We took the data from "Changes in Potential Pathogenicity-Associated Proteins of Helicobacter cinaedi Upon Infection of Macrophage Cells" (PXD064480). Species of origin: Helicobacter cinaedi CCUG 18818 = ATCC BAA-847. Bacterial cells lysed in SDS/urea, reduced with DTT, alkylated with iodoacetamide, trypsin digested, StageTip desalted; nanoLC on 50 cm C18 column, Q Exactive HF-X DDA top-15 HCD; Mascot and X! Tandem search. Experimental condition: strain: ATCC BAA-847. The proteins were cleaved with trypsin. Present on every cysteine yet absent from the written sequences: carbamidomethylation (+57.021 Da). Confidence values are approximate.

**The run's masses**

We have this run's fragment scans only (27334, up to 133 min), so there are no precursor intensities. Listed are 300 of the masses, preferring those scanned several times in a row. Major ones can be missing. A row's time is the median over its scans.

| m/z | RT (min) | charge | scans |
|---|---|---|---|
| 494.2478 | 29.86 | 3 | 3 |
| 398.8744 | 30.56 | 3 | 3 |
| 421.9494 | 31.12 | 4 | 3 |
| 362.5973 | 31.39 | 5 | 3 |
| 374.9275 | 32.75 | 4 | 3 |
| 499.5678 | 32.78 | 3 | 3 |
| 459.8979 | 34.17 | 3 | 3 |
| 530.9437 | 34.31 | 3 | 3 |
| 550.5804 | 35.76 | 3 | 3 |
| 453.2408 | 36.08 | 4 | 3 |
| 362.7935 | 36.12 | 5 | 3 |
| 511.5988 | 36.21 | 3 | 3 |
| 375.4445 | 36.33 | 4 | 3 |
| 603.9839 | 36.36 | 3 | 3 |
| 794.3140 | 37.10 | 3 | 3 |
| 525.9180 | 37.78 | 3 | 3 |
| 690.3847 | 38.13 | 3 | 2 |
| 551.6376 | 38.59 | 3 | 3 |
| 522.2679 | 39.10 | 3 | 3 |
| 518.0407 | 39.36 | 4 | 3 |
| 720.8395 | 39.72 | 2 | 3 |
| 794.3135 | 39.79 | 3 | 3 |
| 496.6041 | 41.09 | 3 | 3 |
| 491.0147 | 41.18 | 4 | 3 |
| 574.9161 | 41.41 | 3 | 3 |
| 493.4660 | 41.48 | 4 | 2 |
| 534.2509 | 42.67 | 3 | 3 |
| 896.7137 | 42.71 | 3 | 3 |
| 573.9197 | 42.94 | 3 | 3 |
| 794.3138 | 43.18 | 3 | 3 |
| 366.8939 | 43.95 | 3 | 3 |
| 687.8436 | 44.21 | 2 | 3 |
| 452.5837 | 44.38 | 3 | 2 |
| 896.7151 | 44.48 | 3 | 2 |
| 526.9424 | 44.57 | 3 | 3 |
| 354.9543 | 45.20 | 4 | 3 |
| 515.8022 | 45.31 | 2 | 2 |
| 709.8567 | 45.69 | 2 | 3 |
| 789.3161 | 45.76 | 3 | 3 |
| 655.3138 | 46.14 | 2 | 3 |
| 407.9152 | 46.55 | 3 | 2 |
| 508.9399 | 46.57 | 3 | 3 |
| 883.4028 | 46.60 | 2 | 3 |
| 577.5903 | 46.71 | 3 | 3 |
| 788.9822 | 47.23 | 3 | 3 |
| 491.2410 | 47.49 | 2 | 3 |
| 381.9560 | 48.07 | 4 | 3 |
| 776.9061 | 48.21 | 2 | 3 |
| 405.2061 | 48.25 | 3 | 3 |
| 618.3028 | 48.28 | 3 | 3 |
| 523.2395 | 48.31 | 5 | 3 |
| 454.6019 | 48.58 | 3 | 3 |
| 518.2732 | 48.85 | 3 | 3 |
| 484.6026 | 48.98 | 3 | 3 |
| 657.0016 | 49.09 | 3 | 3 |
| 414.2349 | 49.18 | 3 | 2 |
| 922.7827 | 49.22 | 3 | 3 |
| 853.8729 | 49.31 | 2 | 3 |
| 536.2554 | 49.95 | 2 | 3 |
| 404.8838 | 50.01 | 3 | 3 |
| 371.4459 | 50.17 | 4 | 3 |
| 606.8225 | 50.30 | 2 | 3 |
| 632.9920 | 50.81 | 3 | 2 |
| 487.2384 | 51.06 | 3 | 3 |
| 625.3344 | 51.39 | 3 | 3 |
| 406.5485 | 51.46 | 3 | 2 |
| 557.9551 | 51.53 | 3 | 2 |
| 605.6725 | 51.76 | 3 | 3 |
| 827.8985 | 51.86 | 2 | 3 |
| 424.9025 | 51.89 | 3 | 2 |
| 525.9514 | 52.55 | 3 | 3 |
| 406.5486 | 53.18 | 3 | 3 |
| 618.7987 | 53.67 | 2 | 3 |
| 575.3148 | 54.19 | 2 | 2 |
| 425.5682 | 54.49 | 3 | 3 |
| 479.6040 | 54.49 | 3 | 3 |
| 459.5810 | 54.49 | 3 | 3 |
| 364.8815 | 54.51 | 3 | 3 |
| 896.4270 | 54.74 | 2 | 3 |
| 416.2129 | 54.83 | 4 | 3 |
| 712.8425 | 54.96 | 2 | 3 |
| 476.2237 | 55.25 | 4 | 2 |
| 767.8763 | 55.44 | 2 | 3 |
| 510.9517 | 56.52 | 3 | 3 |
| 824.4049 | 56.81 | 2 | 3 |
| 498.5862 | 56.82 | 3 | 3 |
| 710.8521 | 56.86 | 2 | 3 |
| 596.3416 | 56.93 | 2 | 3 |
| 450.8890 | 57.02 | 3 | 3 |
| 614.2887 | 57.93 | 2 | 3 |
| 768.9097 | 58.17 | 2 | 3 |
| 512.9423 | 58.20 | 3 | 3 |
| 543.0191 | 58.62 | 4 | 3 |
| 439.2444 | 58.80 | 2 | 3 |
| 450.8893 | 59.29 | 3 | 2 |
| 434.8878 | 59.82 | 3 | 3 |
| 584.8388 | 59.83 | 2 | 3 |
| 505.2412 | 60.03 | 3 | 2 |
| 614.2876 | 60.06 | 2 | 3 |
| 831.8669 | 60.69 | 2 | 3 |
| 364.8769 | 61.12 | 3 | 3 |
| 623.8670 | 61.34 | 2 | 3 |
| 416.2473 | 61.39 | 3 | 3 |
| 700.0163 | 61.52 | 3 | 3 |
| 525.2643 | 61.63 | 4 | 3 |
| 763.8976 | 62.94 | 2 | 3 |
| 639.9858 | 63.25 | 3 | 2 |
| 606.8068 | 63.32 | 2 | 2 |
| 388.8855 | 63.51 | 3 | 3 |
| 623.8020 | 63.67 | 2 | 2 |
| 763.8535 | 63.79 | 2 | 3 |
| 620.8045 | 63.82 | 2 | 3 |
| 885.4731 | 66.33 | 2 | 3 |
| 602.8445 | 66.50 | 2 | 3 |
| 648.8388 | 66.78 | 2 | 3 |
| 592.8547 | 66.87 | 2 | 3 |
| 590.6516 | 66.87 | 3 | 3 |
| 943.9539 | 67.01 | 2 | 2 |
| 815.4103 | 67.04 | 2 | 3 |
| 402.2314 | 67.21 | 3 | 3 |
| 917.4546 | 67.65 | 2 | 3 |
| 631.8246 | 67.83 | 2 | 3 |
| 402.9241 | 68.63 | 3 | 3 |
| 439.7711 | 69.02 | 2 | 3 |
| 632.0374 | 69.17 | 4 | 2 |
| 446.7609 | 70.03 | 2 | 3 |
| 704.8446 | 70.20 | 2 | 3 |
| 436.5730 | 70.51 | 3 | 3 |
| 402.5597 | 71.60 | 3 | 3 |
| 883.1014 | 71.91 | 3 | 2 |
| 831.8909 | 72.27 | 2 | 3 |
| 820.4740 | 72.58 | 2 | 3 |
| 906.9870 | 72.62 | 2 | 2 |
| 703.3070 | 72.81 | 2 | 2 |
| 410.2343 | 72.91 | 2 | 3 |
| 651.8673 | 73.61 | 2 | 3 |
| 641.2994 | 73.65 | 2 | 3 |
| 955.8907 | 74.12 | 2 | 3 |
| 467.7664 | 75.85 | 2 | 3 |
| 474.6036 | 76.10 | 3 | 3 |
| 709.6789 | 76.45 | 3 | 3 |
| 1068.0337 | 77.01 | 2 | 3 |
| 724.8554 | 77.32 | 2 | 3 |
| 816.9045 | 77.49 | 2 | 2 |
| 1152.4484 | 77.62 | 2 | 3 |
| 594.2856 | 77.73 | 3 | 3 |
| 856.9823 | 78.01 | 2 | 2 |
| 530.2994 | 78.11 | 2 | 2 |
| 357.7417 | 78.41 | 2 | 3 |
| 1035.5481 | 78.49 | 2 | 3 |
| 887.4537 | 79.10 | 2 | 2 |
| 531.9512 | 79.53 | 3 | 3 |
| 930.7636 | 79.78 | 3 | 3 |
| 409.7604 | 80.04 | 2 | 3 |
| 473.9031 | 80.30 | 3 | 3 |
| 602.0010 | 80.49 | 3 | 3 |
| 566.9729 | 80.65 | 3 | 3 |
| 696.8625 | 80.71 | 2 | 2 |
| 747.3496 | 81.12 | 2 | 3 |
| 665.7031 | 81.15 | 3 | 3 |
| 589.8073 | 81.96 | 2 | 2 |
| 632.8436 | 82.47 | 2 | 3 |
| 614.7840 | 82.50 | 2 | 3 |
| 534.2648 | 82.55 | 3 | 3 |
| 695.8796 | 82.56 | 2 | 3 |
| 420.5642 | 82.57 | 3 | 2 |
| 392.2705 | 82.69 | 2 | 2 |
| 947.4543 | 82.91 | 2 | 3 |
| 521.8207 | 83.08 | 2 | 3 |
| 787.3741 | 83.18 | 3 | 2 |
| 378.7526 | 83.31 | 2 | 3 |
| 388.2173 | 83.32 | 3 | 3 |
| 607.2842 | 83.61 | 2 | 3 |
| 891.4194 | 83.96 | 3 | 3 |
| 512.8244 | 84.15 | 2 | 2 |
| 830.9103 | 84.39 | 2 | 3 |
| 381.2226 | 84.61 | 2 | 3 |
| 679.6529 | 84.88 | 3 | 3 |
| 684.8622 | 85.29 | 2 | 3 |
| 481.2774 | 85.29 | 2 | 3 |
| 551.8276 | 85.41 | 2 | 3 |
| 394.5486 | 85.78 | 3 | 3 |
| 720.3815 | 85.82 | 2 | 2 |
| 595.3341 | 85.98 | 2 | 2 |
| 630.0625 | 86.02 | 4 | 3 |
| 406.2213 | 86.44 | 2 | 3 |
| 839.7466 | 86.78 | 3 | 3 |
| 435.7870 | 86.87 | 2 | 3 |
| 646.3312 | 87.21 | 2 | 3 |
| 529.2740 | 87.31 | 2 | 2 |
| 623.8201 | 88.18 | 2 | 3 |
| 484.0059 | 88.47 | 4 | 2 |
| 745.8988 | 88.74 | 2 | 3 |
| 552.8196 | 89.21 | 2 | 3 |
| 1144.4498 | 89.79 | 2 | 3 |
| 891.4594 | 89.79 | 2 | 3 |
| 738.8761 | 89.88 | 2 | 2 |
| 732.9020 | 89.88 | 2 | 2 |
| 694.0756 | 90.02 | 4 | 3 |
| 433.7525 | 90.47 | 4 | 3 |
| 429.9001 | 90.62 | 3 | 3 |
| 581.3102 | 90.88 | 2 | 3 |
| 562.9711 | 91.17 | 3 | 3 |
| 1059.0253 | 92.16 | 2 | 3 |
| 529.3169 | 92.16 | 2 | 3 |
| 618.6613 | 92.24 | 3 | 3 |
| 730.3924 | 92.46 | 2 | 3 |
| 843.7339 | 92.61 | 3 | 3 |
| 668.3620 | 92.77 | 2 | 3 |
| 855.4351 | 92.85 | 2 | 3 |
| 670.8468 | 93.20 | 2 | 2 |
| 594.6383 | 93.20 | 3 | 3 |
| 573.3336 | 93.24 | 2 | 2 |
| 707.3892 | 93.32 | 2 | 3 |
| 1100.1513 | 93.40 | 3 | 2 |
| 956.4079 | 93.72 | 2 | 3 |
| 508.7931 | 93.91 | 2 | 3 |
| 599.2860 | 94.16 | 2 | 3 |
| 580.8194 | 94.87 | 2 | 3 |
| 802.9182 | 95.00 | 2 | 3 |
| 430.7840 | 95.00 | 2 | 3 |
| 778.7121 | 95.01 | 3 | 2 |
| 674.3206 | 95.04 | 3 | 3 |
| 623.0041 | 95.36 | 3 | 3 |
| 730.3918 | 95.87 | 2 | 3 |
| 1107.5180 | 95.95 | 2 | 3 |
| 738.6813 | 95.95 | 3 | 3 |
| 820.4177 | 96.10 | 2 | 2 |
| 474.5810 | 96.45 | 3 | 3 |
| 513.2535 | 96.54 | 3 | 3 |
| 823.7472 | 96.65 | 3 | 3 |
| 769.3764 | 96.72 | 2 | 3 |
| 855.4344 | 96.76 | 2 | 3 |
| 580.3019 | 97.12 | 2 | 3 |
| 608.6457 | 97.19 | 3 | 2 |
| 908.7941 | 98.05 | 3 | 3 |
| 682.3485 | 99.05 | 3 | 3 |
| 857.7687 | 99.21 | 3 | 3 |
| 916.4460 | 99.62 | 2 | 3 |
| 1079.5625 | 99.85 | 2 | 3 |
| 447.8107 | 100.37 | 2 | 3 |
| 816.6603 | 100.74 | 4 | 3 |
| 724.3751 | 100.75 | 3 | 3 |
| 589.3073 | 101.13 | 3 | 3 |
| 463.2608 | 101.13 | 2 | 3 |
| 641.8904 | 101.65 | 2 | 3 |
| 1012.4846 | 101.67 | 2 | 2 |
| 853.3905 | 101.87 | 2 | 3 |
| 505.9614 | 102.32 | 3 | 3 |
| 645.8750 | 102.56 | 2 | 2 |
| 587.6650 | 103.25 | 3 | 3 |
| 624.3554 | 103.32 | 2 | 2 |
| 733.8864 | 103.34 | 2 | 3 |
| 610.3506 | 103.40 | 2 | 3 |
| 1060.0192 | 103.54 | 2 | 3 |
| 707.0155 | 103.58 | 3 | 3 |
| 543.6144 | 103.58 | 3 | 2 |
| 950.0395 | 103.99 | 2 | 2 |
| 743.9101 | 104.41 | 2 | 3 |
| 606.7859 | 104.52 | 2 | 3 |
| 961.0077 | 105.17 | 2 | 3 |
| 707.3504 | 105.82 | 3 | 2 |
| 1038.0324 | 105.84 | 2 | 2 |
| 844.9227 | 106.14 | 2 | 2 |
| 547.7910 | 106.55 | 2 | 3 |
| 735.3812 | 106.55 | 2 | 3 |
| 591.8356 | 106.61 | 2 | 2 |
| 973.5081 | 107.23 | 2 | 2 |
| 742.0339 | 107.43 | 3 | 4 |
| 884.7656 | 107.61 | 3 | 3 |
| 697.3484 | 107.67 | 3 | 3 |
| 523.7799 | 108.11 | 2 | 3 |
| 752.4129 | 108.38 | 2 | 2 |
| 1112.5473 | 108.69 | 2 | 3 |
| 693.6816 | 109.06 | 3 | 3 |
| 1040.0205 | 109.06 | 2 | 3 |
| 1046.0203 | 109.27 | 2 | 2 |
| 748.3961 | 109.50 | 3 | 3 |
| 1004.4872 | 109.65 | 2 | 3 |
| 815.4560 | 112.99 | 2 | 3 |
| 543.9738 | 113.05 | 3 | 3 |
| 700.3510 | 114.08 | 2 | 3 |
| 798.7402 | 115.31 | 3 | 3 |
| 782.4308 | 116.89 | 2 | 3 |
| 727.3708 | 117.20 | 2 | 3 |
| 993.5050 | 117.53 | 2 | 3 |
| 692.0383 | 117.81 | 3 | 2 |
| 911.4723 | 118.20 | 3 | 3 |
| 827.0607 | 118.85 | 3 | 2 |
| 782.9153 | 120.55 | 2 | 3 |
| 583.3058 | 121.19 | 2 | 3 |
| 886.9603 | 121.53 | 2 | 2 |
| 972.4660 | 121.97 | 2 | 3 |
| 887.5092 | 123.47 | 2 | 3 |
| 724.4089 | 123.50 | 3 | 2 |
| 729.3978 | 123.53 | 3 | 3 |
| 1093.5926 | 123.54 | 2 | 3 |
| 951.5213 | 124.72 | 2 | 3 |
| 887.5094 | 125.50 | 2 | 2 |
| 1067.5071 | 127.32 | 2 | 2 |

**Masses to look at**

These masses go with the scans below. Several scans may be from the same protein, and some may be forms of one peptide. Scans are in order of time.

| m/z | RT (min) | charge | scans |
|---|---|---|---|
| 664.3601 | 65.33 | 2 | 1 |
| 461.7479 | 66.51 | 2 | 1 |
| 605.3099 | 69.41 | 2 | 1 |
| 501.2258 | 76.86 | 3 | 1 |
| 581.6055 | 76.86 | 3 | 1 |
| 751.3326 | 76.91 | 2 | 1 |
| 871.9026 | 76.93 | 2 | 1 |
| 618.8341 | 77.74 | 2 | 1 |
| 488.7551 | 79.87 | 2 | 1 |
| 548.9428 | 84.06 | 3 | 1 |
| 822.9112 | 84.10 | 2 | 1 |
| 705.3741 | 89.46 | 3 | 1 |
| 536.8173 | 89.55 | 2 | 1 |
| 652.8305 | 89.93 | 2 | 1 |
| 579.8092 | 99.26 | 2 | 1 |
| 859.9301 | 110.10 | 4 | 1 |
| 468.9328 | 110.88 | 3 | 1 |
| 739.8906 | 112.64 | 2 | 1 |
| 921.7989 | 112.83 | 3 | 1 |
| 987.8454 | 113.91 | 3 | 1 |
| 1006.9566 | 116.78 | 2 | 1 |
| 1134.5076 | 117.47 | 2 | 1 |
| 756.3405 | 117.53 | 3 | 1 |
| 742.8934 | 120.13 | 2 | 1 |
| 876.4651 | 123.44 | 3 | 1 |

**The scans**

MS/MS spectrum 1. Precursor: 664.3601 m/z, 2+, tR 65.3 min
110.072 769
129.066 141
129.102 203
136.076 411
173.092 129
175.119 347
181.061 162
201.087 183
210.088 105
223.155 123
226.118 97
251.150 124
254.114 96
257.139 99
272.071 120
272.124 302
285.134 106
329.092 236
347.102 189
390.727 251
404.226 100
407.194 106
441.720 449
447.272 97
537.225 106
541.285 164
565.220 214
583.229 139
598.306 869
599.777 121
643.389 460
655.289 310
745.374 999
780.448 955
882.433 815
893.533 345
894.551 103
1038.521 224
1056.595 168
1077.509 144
Call: EAAYIHNLIQR
P(correct): 99%
Source protein: Methyltransferase domain protein (HCCG_02116, A0ABN0BER1)
Explained peaks:
mz,ion
110.072,imm(H)
136.076,imm(Y)
173.092,a2
175.119,y1
201.087,b2
223.155,int IH-28
251.150,int IH
254.114,b3-18
272.124,b3
390.727,y6^2
447.272,y7^2
643.389,y5
780.448,y6
893.533,y7
1056.595,y8

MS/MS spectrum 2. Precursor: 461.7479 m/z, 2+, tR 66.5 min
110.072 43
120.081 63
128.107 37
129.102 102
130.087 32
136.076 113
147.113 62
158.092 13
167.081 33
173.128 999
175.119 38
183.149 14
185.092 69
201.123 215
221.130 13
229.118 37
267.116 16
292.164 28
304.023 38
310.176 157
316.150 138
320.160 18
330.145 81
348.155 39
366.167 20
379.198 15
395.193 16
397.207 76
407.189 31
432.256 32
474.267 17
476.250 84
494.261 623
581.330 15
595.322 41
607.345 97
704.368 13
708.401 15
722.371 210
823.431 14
Call: SLDIPSYK
P(correct): 99%
Source protein: Cation diffusion facilitator family transporter (HCBAA847_2277, A0AAI8QHX6)
Explained peaks:
mz,ion
129.102,y1-18
130.087,y1-17
136.076,imm(Y)
147.113,y1
167.081,int PS-18
173.128,a2
185.092,int PS
201.123,b2
229.118,int LD
292.164,y2-18
310.176,y2
316.150,b3
330.145,int PSY-18
348.155,int PSY
379.198,y3-18
397.207,y3
476.250,y4-18
494.261,y4
607.345,y5
704.368,y6-18
722.371,y6

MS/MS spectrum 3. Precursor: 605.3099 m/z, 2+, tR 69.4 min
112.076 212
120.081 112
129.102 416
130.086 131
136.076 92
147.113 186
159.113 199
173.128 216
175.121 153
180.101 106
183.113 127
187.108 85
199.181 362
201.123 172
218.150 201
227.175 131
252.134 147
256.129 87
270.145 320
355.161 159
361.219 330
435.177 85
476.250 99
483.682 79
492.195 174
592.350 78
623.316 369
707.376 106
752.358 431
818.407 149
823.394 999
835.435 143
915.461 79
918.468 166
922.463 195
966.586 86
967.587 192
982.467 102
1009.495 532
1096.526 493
Call: ISSVAEFDSVR
P(correct): 99%
Source protein: Cation diffusion facilitator family transporter (HCBAA847_2277, A0AAI8QHX6)
Explained peaks:
mz,ion
120.081,imm(F)
159.113,int SV-28
173.128,a2
175.121,y1
183.113,b2-18
187.108,int SV
201.123,b2
270.145,b3-18
361.219,y3
476.250,y4
623.316,y5
752.358,y6
823.394,y7
922.463,y8
1009.495,y9
1096.526,y10

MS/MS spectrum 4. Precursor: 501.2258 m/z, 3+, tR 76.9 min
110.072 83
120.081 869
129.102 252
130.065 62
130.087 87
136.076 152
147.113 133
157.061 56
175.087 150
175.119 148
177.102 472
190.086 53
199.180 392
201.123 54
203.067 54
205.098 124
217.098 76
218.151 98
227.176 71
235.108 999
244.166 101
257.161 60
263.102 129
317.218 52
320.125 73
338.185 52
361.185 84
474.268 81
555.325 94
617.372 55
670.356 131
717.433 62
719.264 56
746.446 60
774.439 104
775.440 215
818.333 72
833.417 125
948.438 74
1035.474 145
Call: DFGFSDYDTHVAK
P(correct): 99%
Source protein: Cation diffusion facilitator family transporter (HCBAA847_2277, A0AAI8QHX6)
Explained peaks:
mz,ion
110.072,imm(H)
120.081,imm(F)
129.102,y1-18
130.087,y1-17
136.076,imm(Y)
147.113,y1
177.102,int FG-28
201.123,y2-17
203.067,int SD
205.098,int FG
218.151,y2
235.108,a2
263.102,b2
317.218,y3
320.125,b3
338.185,int THV
555.325,y5
670.356,y6
833.417,y7
948.438,y8
1035.474,y9

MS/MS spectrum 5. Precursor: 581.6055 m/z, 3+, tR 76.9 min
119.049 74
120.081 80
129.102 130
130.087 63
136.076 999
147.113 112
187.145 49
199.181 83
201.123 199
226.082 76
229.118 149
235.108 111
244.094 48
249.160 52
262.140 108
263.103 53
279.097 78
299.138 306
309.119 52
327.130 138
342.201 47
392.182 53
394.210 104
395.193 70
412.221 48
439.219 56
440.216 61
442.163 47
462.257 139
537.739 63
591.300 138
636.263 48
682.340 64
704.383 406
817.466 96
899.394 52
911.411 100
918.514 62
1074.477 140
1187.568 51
Call: YYDLLYNDKDYEK selected as M+1
P(correct): 99%
Source protein: Methyltransferase domain protein (HCCG_02116, A0ABN0BER1)
Explained peaks:
mz,ion
129.102,y1-18
130.087,y1-17
136.076,imm(Y)
147.113,y1
201.123,int DL-28
229.118,int DL
279.097,int YD
299.138,a2
309.119,b2-18
327.130,b2
342.201,int DLL
392.182,int YDL
439.219,y3
442.163,b3
537.739,y8^2
682.340,y5
911.411,y7
1074.477,y8
1187.568,y9

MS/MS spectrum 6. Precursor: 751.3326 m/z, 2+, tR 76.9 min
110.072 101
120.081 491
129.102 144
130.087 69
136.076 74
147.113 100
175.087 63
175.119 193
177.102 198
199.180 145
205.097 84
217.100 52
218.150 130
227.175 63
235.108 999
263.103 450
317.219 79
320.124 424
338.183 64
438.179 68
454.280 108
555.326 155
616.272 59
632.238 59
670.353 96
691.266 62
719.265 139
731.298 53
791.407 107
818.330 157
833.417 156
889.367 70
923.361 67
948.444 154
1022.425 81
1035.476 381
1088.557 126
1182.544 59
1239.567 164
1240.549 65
The same neutral mass as scan 4, at another charge and at about the same time. Recurring here: scan 4's y1, y2, y3, y5, y6, y7, y8 and y9.
Call: DFGFSDYDTHVAK
P(correct): 99%
Source protein: Cation diffusion facilitator family transporter (HCBAA847_2277, A0AAI8QHX6)
Explained peaks:
mz,ion
110.072,imm(H)
120.081,imm(F)
129.102,y1-18
130.087,y1-17
136.076,imm(Y)
147.113,y1
177.102,int FG-28
205.097,int FG
218.150,y2
235.108,a2
263.103,b2
317.219,y3
320.124,b3
338.183,int THV
454.280,y4
555.326,y5
670.353,y6
833.417,y7
948.444,y8
1035.476,y9
1182.544,y10
1239.567,y11

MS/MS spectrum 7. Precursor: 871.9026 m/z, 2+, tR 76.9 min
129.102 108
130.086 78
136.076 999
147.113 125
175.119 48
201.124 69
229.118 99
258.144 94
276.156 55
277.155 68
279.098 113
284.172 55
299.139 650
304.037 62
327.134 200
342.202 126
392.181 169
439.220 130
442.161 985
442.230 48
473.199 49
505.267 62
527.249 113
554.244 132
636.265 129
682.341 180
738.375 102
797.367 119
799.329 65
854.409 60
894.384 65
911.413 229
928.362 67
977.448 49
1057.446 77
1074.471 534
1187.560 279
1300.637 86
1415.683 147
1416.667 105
Call: YYDLLYNDKDYEK selected as M+1
P(correct): 99%
Source protein: Methyltransferase domain protein (HCCG_02116, A0ABN0BER1)
Explained peaks:
mz,ion
129.102,y1-18
130.086,y1-17
136.076,imm(Y)
147.113,y1
201.124,int DL-28
229.118,int DL
258.144,y2-18
276.156,y2
277.155,int LY
279.098,int YD
299.139,a2
327.134,b2
342.202,int DLL
392.181,int YDL
439.220,y3
442.161,b3
473.199,int NDKD
505.267,int YDLL
554.244,y4
682.341,y5
797.367,y6
894.384,y7-17
911.413,y7
1057.446,y8-17
1074.471,y8
1187.560,y9
1300.637,y10
1415.683,y11

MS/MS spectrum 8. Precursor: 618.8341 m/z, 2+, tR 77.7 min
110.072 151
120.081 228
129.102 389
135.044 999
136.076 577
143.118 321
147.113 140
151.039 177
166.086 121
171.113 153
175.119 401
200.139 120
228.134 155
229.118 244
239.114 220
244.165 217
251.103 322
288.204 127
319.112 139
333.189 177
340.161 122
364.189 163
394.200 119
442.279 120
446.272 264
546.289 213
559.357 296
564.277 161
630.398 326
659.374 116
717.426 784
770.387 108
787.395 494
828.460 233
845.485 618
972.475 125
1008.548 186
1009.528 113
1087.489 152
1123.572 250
Call: LN[+0.9840]YQSAIITGR
P(correct): 98%
Source protein: 3-deoxy-D-manno-octulosonate 8-phosphate phosphatase, YrbI family (HCBAA847_2210, A0AAI8MPC1)
Explained peaks:
mz,ion
136.076,imm(Y)
175.119,y1
229.118,b2
333.189,y3
364.189,a3
446.272,y4
559.357,y5
630.398,y6
717.426,y7
828.460,y8-17
845.485,y8
1008.548,y9
1123.572,y10

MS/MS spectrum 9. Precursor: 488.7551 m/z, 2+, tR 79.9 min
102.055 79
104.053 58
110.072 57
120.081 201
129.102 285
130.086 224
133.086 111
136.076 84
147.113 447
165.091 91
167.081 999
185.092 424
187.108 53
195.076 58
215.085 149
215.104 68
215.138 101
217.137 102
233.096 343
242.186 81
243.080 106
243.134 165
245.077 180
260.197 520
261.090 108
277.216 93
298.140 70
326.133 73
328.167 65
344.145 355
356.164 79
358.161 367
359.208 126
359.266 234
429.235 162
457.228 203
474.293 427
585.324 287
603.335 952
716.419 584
Call: EMIEDVLK
P(correct): 99%
Source protein: 3-deoxy-D-manno-octulosonate 8-phosphate phosphatase, YrbI family (HCBAA847_2210, A0AAI8MPC1)
Explained peaks:
mz,ion
102.055,a1
104.053,imm(M)
129.102,y1-18
130.086,y1-17
147.113,y1
187.108,int DV-28
215.104,int DV
215.138,int IE-28
233.096,a2
242.186,y2-18
243.080,b2-18
243.134,int IE
245.077,int ED
260.197,y2
261.090,b2
326.133,int EDV-18
344.145,int EDV
356.164,b3-18
358.161,int IED
359.266,y3
457.228,int IEDV
474.293,y4
585.324,y5-18
603.335,y5
716.419,y6

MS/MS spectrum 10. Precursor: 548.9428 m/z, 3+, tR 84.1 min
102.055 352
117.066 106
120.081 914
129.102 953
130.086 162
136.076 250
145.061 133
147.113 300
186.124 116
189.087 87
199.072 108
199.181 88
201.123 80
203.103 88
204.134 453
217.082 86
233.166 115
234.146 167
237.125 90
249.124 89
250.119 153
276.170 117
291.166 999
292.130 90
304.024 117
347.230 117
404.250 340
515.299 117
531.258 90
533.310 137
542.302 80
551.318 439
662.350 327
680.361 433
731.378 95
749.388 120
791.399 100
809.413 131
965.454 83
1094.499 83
Call: SGFKLESSEEFLSGK
P(correct): 99%
Source protein: Methyltransferase domain protein (HCCG_02116, A0ABN0BER1)
Explained peaks:
mz,ion
102.055,imm(E)
117.066,a2
120.081,imm(F)
129.102,y1-18
130.086,y1-17
145.061,b2
147.113,y1
186.124,y2-18
189.087,int ES-28
199.072,int ES-18
201.123,int LS
204.134,y2
217.082,int ES
276.170,int FK
291.166,y3
292.130,b3
404.250,y4
515.299,b5-18
533.310,b5
551.318,y5
662.350,b6
680.361,y6
731.378,b7-18
749.388,b7
791.399,y7-18
965.454,b9
1094.499,b10

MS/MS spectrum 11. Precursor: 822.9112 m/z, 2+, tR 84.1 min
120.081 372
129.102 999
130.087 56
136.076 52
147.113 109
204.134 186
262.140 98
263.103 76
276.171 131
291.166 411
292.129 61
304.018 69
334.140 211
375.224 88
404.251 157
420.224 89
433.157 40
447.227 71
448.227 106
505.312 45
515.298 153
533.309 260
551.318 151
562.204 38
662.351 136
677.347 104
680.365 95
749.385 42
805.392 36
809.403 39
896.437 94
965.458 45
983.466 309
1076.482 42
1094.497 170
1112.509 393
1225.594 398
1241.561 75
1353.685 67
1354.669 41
Same neutral mass as scan 10, in a different charge state and at about the same time. The peaks in common include scan 10's b9, b10, y1, y2, y3, y4, y5 and y6.
Call: SGFKLESSEEFLSGK
P(correct): 99%
Source protein: Methyltransferase domain protein (HCCG_02116, A0ABN0BER1)
Explained peaks:
mz,ion
120.081,imm(F)
129.102,y1-18
130.087,y1-17
147.113,y1
204.134,y2
276.171,int FK
291.166,y3
292.129,b3
404.251,y4
420.224,b4
433.157,int ESSE
505.312,a5
515.298,b5-18
533.309,b5
551.318,y5
662.351,b6
677.347,y12^2
680.365,y6
749.385,b7
809.403,y7
896.437,y8
965.458,b9
983.466,y9
1076.482,b10-18
1094.497,b10
1112.509,y10
1225.594,y11
1241.561,b11
1353.685,y12

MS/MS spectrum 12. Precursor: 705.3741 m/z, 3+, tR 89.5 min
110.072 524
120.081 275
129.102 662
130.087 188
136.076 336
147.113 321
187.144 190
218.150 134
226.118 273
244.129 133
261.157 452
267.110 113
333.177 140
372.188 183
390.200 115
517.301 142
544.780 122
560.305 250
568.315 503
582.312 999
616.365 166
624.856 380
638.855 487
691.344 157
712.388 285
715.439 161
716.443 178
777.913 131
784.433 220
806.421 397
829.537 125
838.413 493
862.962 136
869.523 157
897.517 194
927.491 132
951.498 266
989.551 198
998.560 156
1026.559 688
Call: KRAEELGIEHIFMGIENK
P(correct): 99%
Source protein: 3-deoxy-D-manno-octulosonate 8-phosphate phosphatase, YrbI family (HCBAA847_2210, A0AAI8MPC1)
Explained peaks:
mz,ion
110.072,imm(H)
120.081,imm(F)
129.102,y1-18
130.087,y1-17
147.113,y1
244.129,y2-17
261.157,y2
267.110,int EH
372.188,y3-18
390.200,y3
544.780,y9^2
560.305,y5
582.312,b10^2
638.855,b11^2
691.344,y6
712.388,b12^2
777.913,b13^2
784.433,b7
806.421,b14^2
838.413,y7
862.962,b15^2
869.523,a8
897.517,b8
927.491,b16^2
951.498,y8
998.560,a9
1026.559,b9

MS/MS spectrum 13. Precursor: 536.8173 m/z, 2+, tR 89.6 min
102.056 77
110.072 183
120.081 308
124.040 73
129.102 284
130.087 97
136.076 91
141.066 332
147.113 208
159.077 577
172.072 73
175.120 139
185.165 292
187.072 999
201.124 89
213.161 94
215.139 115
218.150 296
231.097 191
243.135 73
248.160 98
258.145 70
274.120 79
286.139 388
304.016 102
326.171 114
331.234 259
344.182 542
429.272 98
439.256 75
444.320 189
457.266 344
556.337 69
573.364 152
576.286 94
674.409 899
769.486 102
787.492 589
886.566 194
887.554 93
Call: GEVLTELIAK
P(correct): 99%
Source protein: 3-deoxy-D-manno-octulosonate 8-phosphate phosphatase, YrbI family (HCBAA847_2210, A0AAI8MPC1)
Explained peaks:
mz,ion
102.056,imm(E)
129.102,y1-18
130.087,y1-17
147.113,y1
159.077,a2
185.165,int VL-28
187.072,b2
201.124,y2-17
213.161,int VL
215.139,int LT
218.150,y2
231.097,int TE
243.135,int EL
258.145,a3
286.139,b3
326.171,int LTE-18
331.234,y3
344.182,int LTE
444.320,y4
457.266,int LTEL
556.337,y5-17
573.364,y5
674.409,y6
769.486,y7-18
787.492,y7
886.566,y8

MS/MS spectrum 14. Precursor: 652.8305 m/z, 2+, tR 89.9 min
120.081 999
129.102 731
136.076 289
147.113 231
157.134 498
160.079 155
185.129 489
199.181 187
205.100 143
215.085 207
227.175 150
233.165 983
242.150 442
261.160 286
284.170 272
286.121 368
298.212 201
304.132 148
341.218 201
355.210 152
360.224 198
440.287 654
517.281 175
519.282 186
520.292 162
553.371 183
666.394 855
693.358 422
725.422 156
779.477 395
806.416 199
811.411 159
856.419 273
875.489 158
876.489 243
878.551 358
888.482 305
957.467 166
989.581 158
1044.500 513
Call: LFSTYGFENVK
P(correct): 99%
Source protein: TetR-family transcriptional regulator (HCBAA847_2266, A0AAI8MQE9)
Explained peaks:
mz,ion
120.081,imm(F)
129.102,y1-18
136.076,imm(Y)
147.113,y1
233.165,a2
261.160,b2
360.224,y3
693.358,y6
856.419,y7
957.467,y8
1044.500,y9
Probable co-eluting peptide: ALLQVIPTIAHK/2 at m/z 652.41, with b2 185.129, y2 284.170, b3 298.212, y3 355.210, y6 666.394, y7 779.477, y8 878.551

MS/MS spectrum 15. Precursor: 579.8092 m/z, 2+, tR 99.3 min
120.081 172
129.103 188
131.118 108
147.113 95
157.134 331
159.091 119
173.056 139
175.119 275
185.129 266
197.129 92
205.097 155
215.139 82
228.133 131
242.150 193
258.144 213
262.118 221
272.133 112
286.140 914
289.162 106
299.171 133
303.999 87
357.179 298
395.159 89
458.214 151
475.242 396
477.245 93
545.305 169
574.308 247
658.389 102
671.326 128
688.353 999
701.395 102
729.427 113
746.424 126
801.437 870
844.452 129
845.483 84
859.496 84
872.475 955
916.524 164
Call: DGLAINVWNR selected as M+1
P(correct): 99%
Source protein: 3-deoxy-D-manno-octulosonate 8-phosphate phosphatase, YrbI family (HCBAA847_2210, A0AAI8MPC1)
Explained peaks:
mz,ion
157.134,int LA-28
159.091,imm(W)
173.056,b2
175.119,y1
185.129,int LA
228.133,int IN
242.150,int GLA
258.144,a3
272.133,y2-17
286.140,b3
289.162,y2
299.171,int AIN
357.179,b4
458.214,y3-17
475.242,y3
574.308,y4
671.326,y5-17
688.353,y5
801.437,y6
872.475,y7

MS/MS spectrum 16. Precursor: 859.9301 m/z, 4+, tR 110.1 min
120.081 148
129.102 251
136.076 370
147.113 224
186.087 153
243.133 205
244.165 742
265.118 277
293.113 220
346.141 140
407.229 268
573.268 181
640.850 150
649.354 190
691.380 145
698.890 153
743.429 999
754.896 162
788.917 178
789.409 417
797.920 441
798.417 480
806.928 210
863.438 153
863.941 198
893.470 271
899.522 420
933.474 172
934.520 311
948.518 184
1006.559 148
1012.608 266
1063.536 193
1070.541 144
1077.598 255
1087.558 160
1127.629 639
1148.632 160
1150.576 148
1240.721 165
Call: QQHIQTHLTPIVESMIEEGNSDGSLNVAYPK selected as M+1
P(correct): 90%
Source protein: TetR-family transcriptional regulator (HCBAA847_2266, A0AAI8MQE9)
Explained peaks:
mz,ion
129.102,y1-18
136.076,imm(Y)
147.113,y1
243.133,int IE
244.165,y2
407.229,y3
640.850,b11-17^2
649.354,b11^2
691.380,y6
698.890,b12^2
754.896,b13-17^2
797.920,b14-18^2
798.417,b14-17^2
806.928,b14^2
863.438,b15-18^2
863.941,b15-17^2
948.518,y9
1063.536,y10
1070.541,b9-17
1087.558,b9
1150.576,y11

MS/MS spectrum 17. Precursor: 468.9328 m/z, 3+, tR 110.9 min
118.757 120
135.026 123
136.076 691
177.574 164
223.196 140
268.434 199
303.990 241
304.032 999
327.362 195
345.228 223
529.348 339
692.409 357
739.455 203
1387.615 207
Call: NKEDILYAILGR
P(correct): 90%
Source protein: TetR-family transcriptional regulator (HCBAA847_2266, A0AAI8MQE9)
Explained peaks:
mz,ion
136.076,imm(Y)
345.228,y3
529.348,y5
692.409,y6

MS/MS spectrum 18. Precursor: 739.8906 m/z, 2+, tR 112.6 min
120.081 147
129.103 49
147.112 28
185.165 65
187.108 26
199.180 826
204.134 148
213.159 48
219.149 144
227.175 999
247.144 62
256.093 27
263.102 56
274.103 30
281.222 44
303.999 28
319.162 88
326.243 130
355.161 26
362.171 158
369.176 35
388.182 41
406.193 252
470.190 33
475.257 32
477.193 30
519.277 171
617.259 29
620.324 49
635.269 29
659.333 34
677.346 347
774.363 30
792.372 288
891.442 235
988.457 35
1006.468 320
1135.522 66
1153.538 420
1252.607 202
Call: LLVFDVDGTLSDGK
P(correct): 99%
Source protein: 3-deoxy-D-manno-octulosonate 8-phosphate phosphatase, YrbI family (HCBAA847_2210, A0AAI8MPC1)
Explained peaks:
mz,ion
120.081,imm(F)
129.103,y1-18
147.112,y1
185.165,int LV-28
187.108,y2-17
199.180,a2
204.134,y2
213.159,int LV
219.149,int VF-28
227.175,b2
247.144,int VF
256.093,int DGT-18
263.102,int FD
274.103,int DGT
319.162,y3
326.243,b3
362.171,int VFD
388.182,y4-18
406.193,y4
475.257,int LVFD
519.277,y5
620.324,y6
659.333,y7-18
677.346,y7
774.363,y8-18
792.372,y8
891.442,y9
988.457,y10-18
1006.468,y10
1135.522,y11-18
1153.538,y11
1252.607,y12

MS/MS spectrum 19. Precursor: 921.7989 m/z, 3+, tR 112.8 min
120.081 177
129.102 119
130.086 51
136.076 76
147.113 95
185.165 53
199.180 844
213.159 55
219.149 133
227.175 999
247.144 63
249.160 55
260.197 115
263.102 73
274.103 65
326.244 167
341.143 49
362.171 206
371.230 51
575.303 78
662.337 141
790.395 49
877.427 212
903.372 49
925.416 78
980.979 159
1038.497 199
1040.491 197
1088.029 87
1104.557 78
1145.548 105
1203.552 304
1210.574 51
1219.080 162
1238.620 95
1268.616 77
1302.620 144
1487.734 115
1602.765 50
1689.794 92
Call: LLVFDVDGTLSDGKVYYSQSGEEIK selected as M+1
P(correct): 99%
Source protein: 3-deoxy-D-manno-octulosonate 8-phosphate phosphatase, YrbI family (HCBAA847_2210, A0AAI8MPC1)
Explained peaks:
mz,ion
120.081,imm(F)
129.102,y1-18
130.086,y1-17
136.076,imm(Y)
147.113,y1
185.165,int LV-28
199.180,a2
213.159,int LV
219.149,int VF-28
227.175,b2
247.144,int VF
260.197,y2
263.102,int FD
274.103,int DGT
326.244,b3
362.171,int VFD
371.230,y3-18
575.303,y5
662.337,y6
790.395,y7
877.427,y8
980.979,y18^2
1038.497,y19^2
1040.491,y9
1088.029,y20^2
1145.548,y21^2
1203.552,y10
1219.080,y22^2
1268.616,y23^2
1302.620,y11
1487.734,y13
1602.765,y14
1689.794,y15

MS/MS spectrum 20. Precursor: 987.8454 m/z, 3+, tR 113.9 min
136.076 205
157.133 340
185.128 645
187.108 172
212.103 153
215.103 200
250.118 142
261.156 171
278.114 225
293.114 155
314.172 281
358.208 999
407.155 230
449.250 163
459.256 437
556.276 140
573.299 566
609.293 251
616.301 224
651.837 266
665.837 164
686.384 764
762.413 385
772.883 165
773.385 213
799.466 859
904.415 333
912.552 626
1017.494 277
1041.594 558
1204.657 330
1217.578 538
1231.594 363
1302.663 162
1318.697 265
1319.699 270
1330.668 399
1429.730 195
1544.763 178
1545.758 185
Call: LAEPTLHPDENIVDVNYEIIINTPNK
P(correct): 99%
Source protein: Methyltransferase domain protein (HCCG_02116, A0ABN0BER1)
Explained peaks:
mz,ion
136.076,imm(Y)
157.133,a2
185.128,b2
187.108,int VD-28
212.103,int PN
215.103,int VD
250.118,int NY-28
261.156,y2
278.114,int NY
293.114,int YE
314.172,b3
358.208,y3
407.155,int NYE
449.250,int PTLH
459.256,y4
556.276,y5-17
573.299,y5
609.293,b11^2
665.837,b12^2
686.384,y6
762.413,b7
772.883,b14^2
773.385,b14^2 iso1
799.466,y7
912.552,y8
1041.594,y9
1204.657,y10
1217.578,b11
1302.663,b23^2
1318.697,y11
1319.699,y11 iso1
1330.668,b12
1429.730,b13
1544.763,b14
1545.758,b14 iso1

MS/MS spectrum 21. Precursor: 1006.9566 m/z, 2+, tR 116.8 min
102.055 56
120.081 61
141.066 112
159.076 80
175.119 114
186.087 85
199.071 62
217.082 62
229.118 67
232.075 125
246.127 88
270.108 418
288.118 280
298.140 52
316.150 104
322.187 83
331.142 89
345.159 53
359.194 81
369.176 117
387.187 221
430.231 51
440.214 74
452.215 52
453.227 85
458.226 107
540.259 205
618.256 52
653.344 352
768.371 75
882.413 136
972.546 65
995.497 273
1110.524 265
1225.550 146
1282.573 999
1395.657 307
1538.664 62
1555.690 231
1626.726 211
Call: ASEVACIGDDLNDLSMFR
P(correct): 99%
Source protein: 3-deoxy-D-manno-octulosonate 8-phosphate phosphatase, YrbI family (HCBAA847_2210, A0AAI8MPC1)
Explained peaks:
mz,ion
102.055,imm(E)
120.081,imm(F)
141.066,b2-18
159.076,b2
175.119,y1
199.071,int SE-18
217.082,int SE
229.118,int EV
232.075,int AC
270.108,b3-18
288.118,b3
298.140,int SEV-18
316.150,int SEV
322.187,y2
331.142,int VAC
345.159,int ACI
359.194,a4
369.176,b4-18
387.187,b4
430.231,a5
440.214,b5-18
453.227,y3
458.226,b5
540.259,y4
618.256,b6
653.344,y5
768.371,y6
882.413,y7
995.497,y8
1110.524,y9
1225.550,y10
1282.573,y11
1395.657,y12
1538.664,y13-17
1555.690,y13
1626.726,y14

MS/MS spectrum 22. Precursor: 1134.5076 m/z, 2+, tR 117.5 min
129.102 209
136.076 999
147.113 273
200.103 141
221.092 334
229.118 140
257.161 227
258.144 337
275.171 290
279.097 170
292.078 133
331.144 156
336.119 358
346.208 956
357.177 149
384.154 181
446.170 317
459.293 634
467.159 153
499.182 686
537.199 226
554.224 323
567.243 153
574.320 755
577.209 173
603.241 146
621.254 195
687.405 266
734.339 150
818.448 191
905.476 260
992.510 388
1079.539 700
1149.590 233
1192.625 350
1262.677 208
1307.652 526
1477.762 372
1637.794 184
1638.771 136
Call: YGYDMCGLDLSSSMIDIAQK selected as M+1
P(correct): 99%
Source protein: Methyltransferase domain protein (HCCG_02116, A0ABN0BER1)
Explained peaks:
mz,ion
129.102,y1-18
136.076,imm(Y)
147.113,y1
200.103,int AQ
221.092,b2
229.118,int LD
257.161,y2-18
258.144,y2-17
275.171,y2
279.097,int YD
292.078,int MC
331.144,int CGL
336.119,int GYD
346.208,y3
384.154,b3
446.170,int CGLD
459.293,y4
467.159,int GYDM
499.182,b4
574.320,y5
687.405,y6
818.448,y7
905.476,y8
992.510,y9
1079.539,y10
1192.625,y11
1307.652,y12
1477.762,y14
1637.794,y15

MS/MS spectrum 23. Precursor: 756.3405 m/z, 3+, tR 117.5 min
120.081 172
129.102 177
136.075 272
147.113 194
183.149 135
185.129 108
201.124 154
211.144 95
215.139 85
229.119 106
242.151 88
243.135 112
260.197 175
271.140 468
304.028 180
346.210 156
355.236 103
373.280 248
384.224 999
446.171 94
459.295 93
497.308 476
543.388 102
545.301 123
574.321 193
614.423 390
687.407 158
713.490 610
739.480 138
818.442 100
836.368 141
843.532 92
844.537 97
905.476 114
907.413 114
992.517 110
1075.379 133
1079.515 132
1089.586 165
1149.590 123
Call: YGYDMCGLDLSSSMIDIAQK
P(correct): 90%
Source protein: Methyltransferase domain protein (HCCG_02116, A0ABN0BER1)
Explained peaks:
mz,ion
129.102,y1-18
136.075,imm(Y)
147.113,y1
346.210,y3
459.295,y4
574.321,y5
687.407,y6
818.442,y7
905.476,y8
992.517,y9
1075.379,b9

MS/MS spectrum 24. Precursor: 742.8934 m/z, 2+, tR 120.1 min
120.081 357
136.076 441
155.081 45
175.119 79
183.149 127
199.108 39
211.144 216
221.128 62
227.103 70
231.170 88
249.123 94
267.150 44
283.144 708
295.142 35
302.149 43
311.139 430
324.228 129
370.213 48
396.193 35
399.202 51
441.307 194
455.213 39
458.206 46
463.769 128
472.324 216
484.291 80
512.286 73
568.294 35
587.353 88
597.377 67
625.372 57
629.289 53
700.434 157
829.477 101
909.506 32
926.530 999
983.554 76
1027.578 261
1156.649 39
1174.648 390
Call: YFFTPEIDLLAR
P(correct): 99%
Source protein: Methyltransferase domain protein (HCCG_02116, A0ABN0BER1)
Explained peaks:
mz,ion
120.081,imm(F)
136.076,imm(Y)
175.119,y1
199.108,int TP
221.128,int FT-28
227.103,int PE
249.123,int FT
267.150,int FF-28
283.144,a2
295.142,int FF
311.139,b2
396.193,int FFT
455.213,int PEID
458.206,b3
463.769,y8^2
472.324,y4
568.294,int PEIDL
587.353,y5
700.434,y6
829.477,y7
909.506,y8-17
926.530,y8
1027.578,y9
1174.648,y10

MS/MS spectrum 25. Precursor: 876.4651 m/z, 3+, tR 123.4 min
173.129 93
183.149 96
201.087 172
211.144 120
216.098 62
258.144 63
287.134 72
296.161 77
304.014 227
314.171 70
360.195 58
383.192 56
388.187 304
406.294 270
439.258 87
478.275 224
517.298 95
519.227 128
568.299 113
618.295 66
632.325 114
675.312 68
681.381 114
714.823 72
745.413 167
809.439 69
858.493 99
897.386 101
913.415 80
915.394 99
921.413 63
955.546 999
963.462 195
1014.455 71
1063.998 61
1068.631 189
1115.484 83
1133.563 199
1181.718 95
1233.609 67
Call: no confident match

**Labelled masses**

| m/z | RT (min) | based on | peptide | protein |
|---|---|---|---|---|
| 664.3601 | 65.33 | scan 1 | EAAYIHNLIQR | Methyltransferase domain protein (A0ABN0BER1) |
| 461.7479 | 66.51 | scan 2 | SLDIPSYK | Cation diffusion facilitator family transporter (A0AAI8QHX6) |
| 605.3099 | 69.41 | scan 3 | ISSVAEFDSVR | Cation diffusion facilitator family transporter (A0AAI8QHX6) |
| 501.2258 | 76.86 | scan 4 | DFGFSDYDTHVAK | Cation diffusion facilitator family transporter (A0AAI8QHX6) |
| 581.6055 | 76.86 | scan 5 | YYDLLYNDKDYEK selected as M+1 | Methyltransferase domain protein (A0ABN0BER1) |
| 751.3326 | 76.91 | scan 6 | DFGFSDYDTHVAK | Cation diffusion facilitator family transporter (A0AAI8QHX6) |
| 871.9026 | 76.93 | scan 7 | YYDLLYNDKDYEK selected as M+1 | Methyltransferase domain protein (A0ABN0BER1) |
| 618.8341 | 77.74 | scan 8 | LN[+0.9840]YQSAIITGR | 3-deoxy-D-manno-octulosonate 8-phosphate phosphatase, YrbI family (A0AAI8MPC1) |
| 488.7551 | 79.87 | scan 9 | EMIEDVLK | 3-deoxy-D-manno-octulosonate 8-phosphate phosphatase, YrbI family (A0AAI8MPC1) |
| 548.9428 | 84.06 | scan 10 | SGFKLESSEEFLSGK | Methyltransferase domain protein (A0ABN0BER1) |
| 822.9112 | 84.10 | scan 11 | SGFKLESSEEFLSGK | Methyltransferase domain protein (A0ABN0BER1) |
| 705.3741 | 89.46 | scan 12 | KRAEELGIEHIFMGIENK | 3-deoxy-D-manno-octulosonate 8-phosphate phosphatase, YrbI family (A0AAI8MPC1) |
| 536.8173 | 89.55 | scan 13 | GEVLTELIAK | 3-deoxy-D-manno-octulosonate 8-phosphate phosphatase, YrbI family (A0AAI8MPC1) |
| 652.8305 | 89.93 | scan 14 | LFSTYGFENVK | TetR-family transcriptional regulator (A0AAI8MQE9) |
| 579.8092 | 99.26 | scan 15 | DGLAINVWNR selected as M+1 | 3-deoxy-D-manno-octulosonate 8-phosphate phosphatase, YrbI family (A0AAI8MPC1) |
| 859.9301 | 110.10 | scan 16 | QQHIQTHLTPIVESMIEEGNSDGSLNVAYPK selected as M+1 | TetR-family transcriptional regulator (A0AAI8MQE9) |
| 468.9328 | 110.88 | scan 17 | NKEDILYAILGR | TetR-family transcriptional regulator (A0AAI8MQE9) |
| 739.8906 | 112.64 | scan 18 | LLVFDVDGTLSDGK | 3-deoxy-D-manno-octulosonate 8-phosphate phosphatase, YrbI family (A0AAI8MPC1) |
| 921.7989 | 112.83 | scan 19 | LLVFDVDGTLSDGKVYYSQSGEEIK selected as M+1 | 3-deoxy-D-manno-octulosonate 8-phosphate phosphatase, YrbI family (A0AAI8MPC1) |
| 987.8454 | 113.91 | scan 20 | LAEPTLHPDENIVDVNYEIIINTPNK | Methyltransferase domain protein (A0ABN0BER1) |
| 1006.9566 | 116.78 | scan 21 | ASEVACIGDDLNDLSMFR | 3-deoxy-D-manno-octulosonate 8-phosphate phosphatase, YrbI family (A0AAI8MPC1) |
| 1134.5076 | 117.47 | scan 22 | YGYDMCGLDLSSSMIDIAQK selected as M+1 | Methyltransferase domain protein (A0ABN0BER1) |
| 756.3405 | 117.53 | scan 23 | YGYDMCGLDLSSSMIDIAQK | Methyltransferase domain protein (A0ABN0BER1) |
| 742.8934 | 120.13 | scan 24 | YFFTPEIDLLAR | Methyltransferase domain protein (A0ABN0BER1) |
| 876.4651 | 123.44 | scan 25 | not assigned | - |

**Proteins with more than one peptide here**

- Scans 1, 5, 7, 10, 11, 20, 22, 23 and 24: 6 peptides of Methyltransferase domain protein (HCCG_02116, A0ABN0BER1). These scans cover residues 19-42, 67-86, 175-200, 213-224 and 226-240 of its 257 residues.
- Scans 2, 3, 4 and 6: 3 peptides of Cation diffusion facilitator family transporter (HCBAA847_2277, A0AAI8QHX6). These scans cover residues 293-305, 324-334 and 340-347 of its 361 residues.
- Scans 8, 9, 12, 13, 15, 18, 19 and 21: 8 peptides of 3-deoxy-D-manno-octulosonate 8-phosphate phosphatase, YrbI family (HCBAA847_2210, A0AAI8MPC1). These scans cover residues 4-28, 34-43, 45-55, 62-89, 94-111 and 145-152 of its 164 residues.
- Scans 14, 16 and 17: 3 peptides of TetR-family transcriptional regulator (HCBAA847_2266, A0AAI8MQE9). These scans cover residues 20-30, 54-65 and 122-152 of its 213 residues.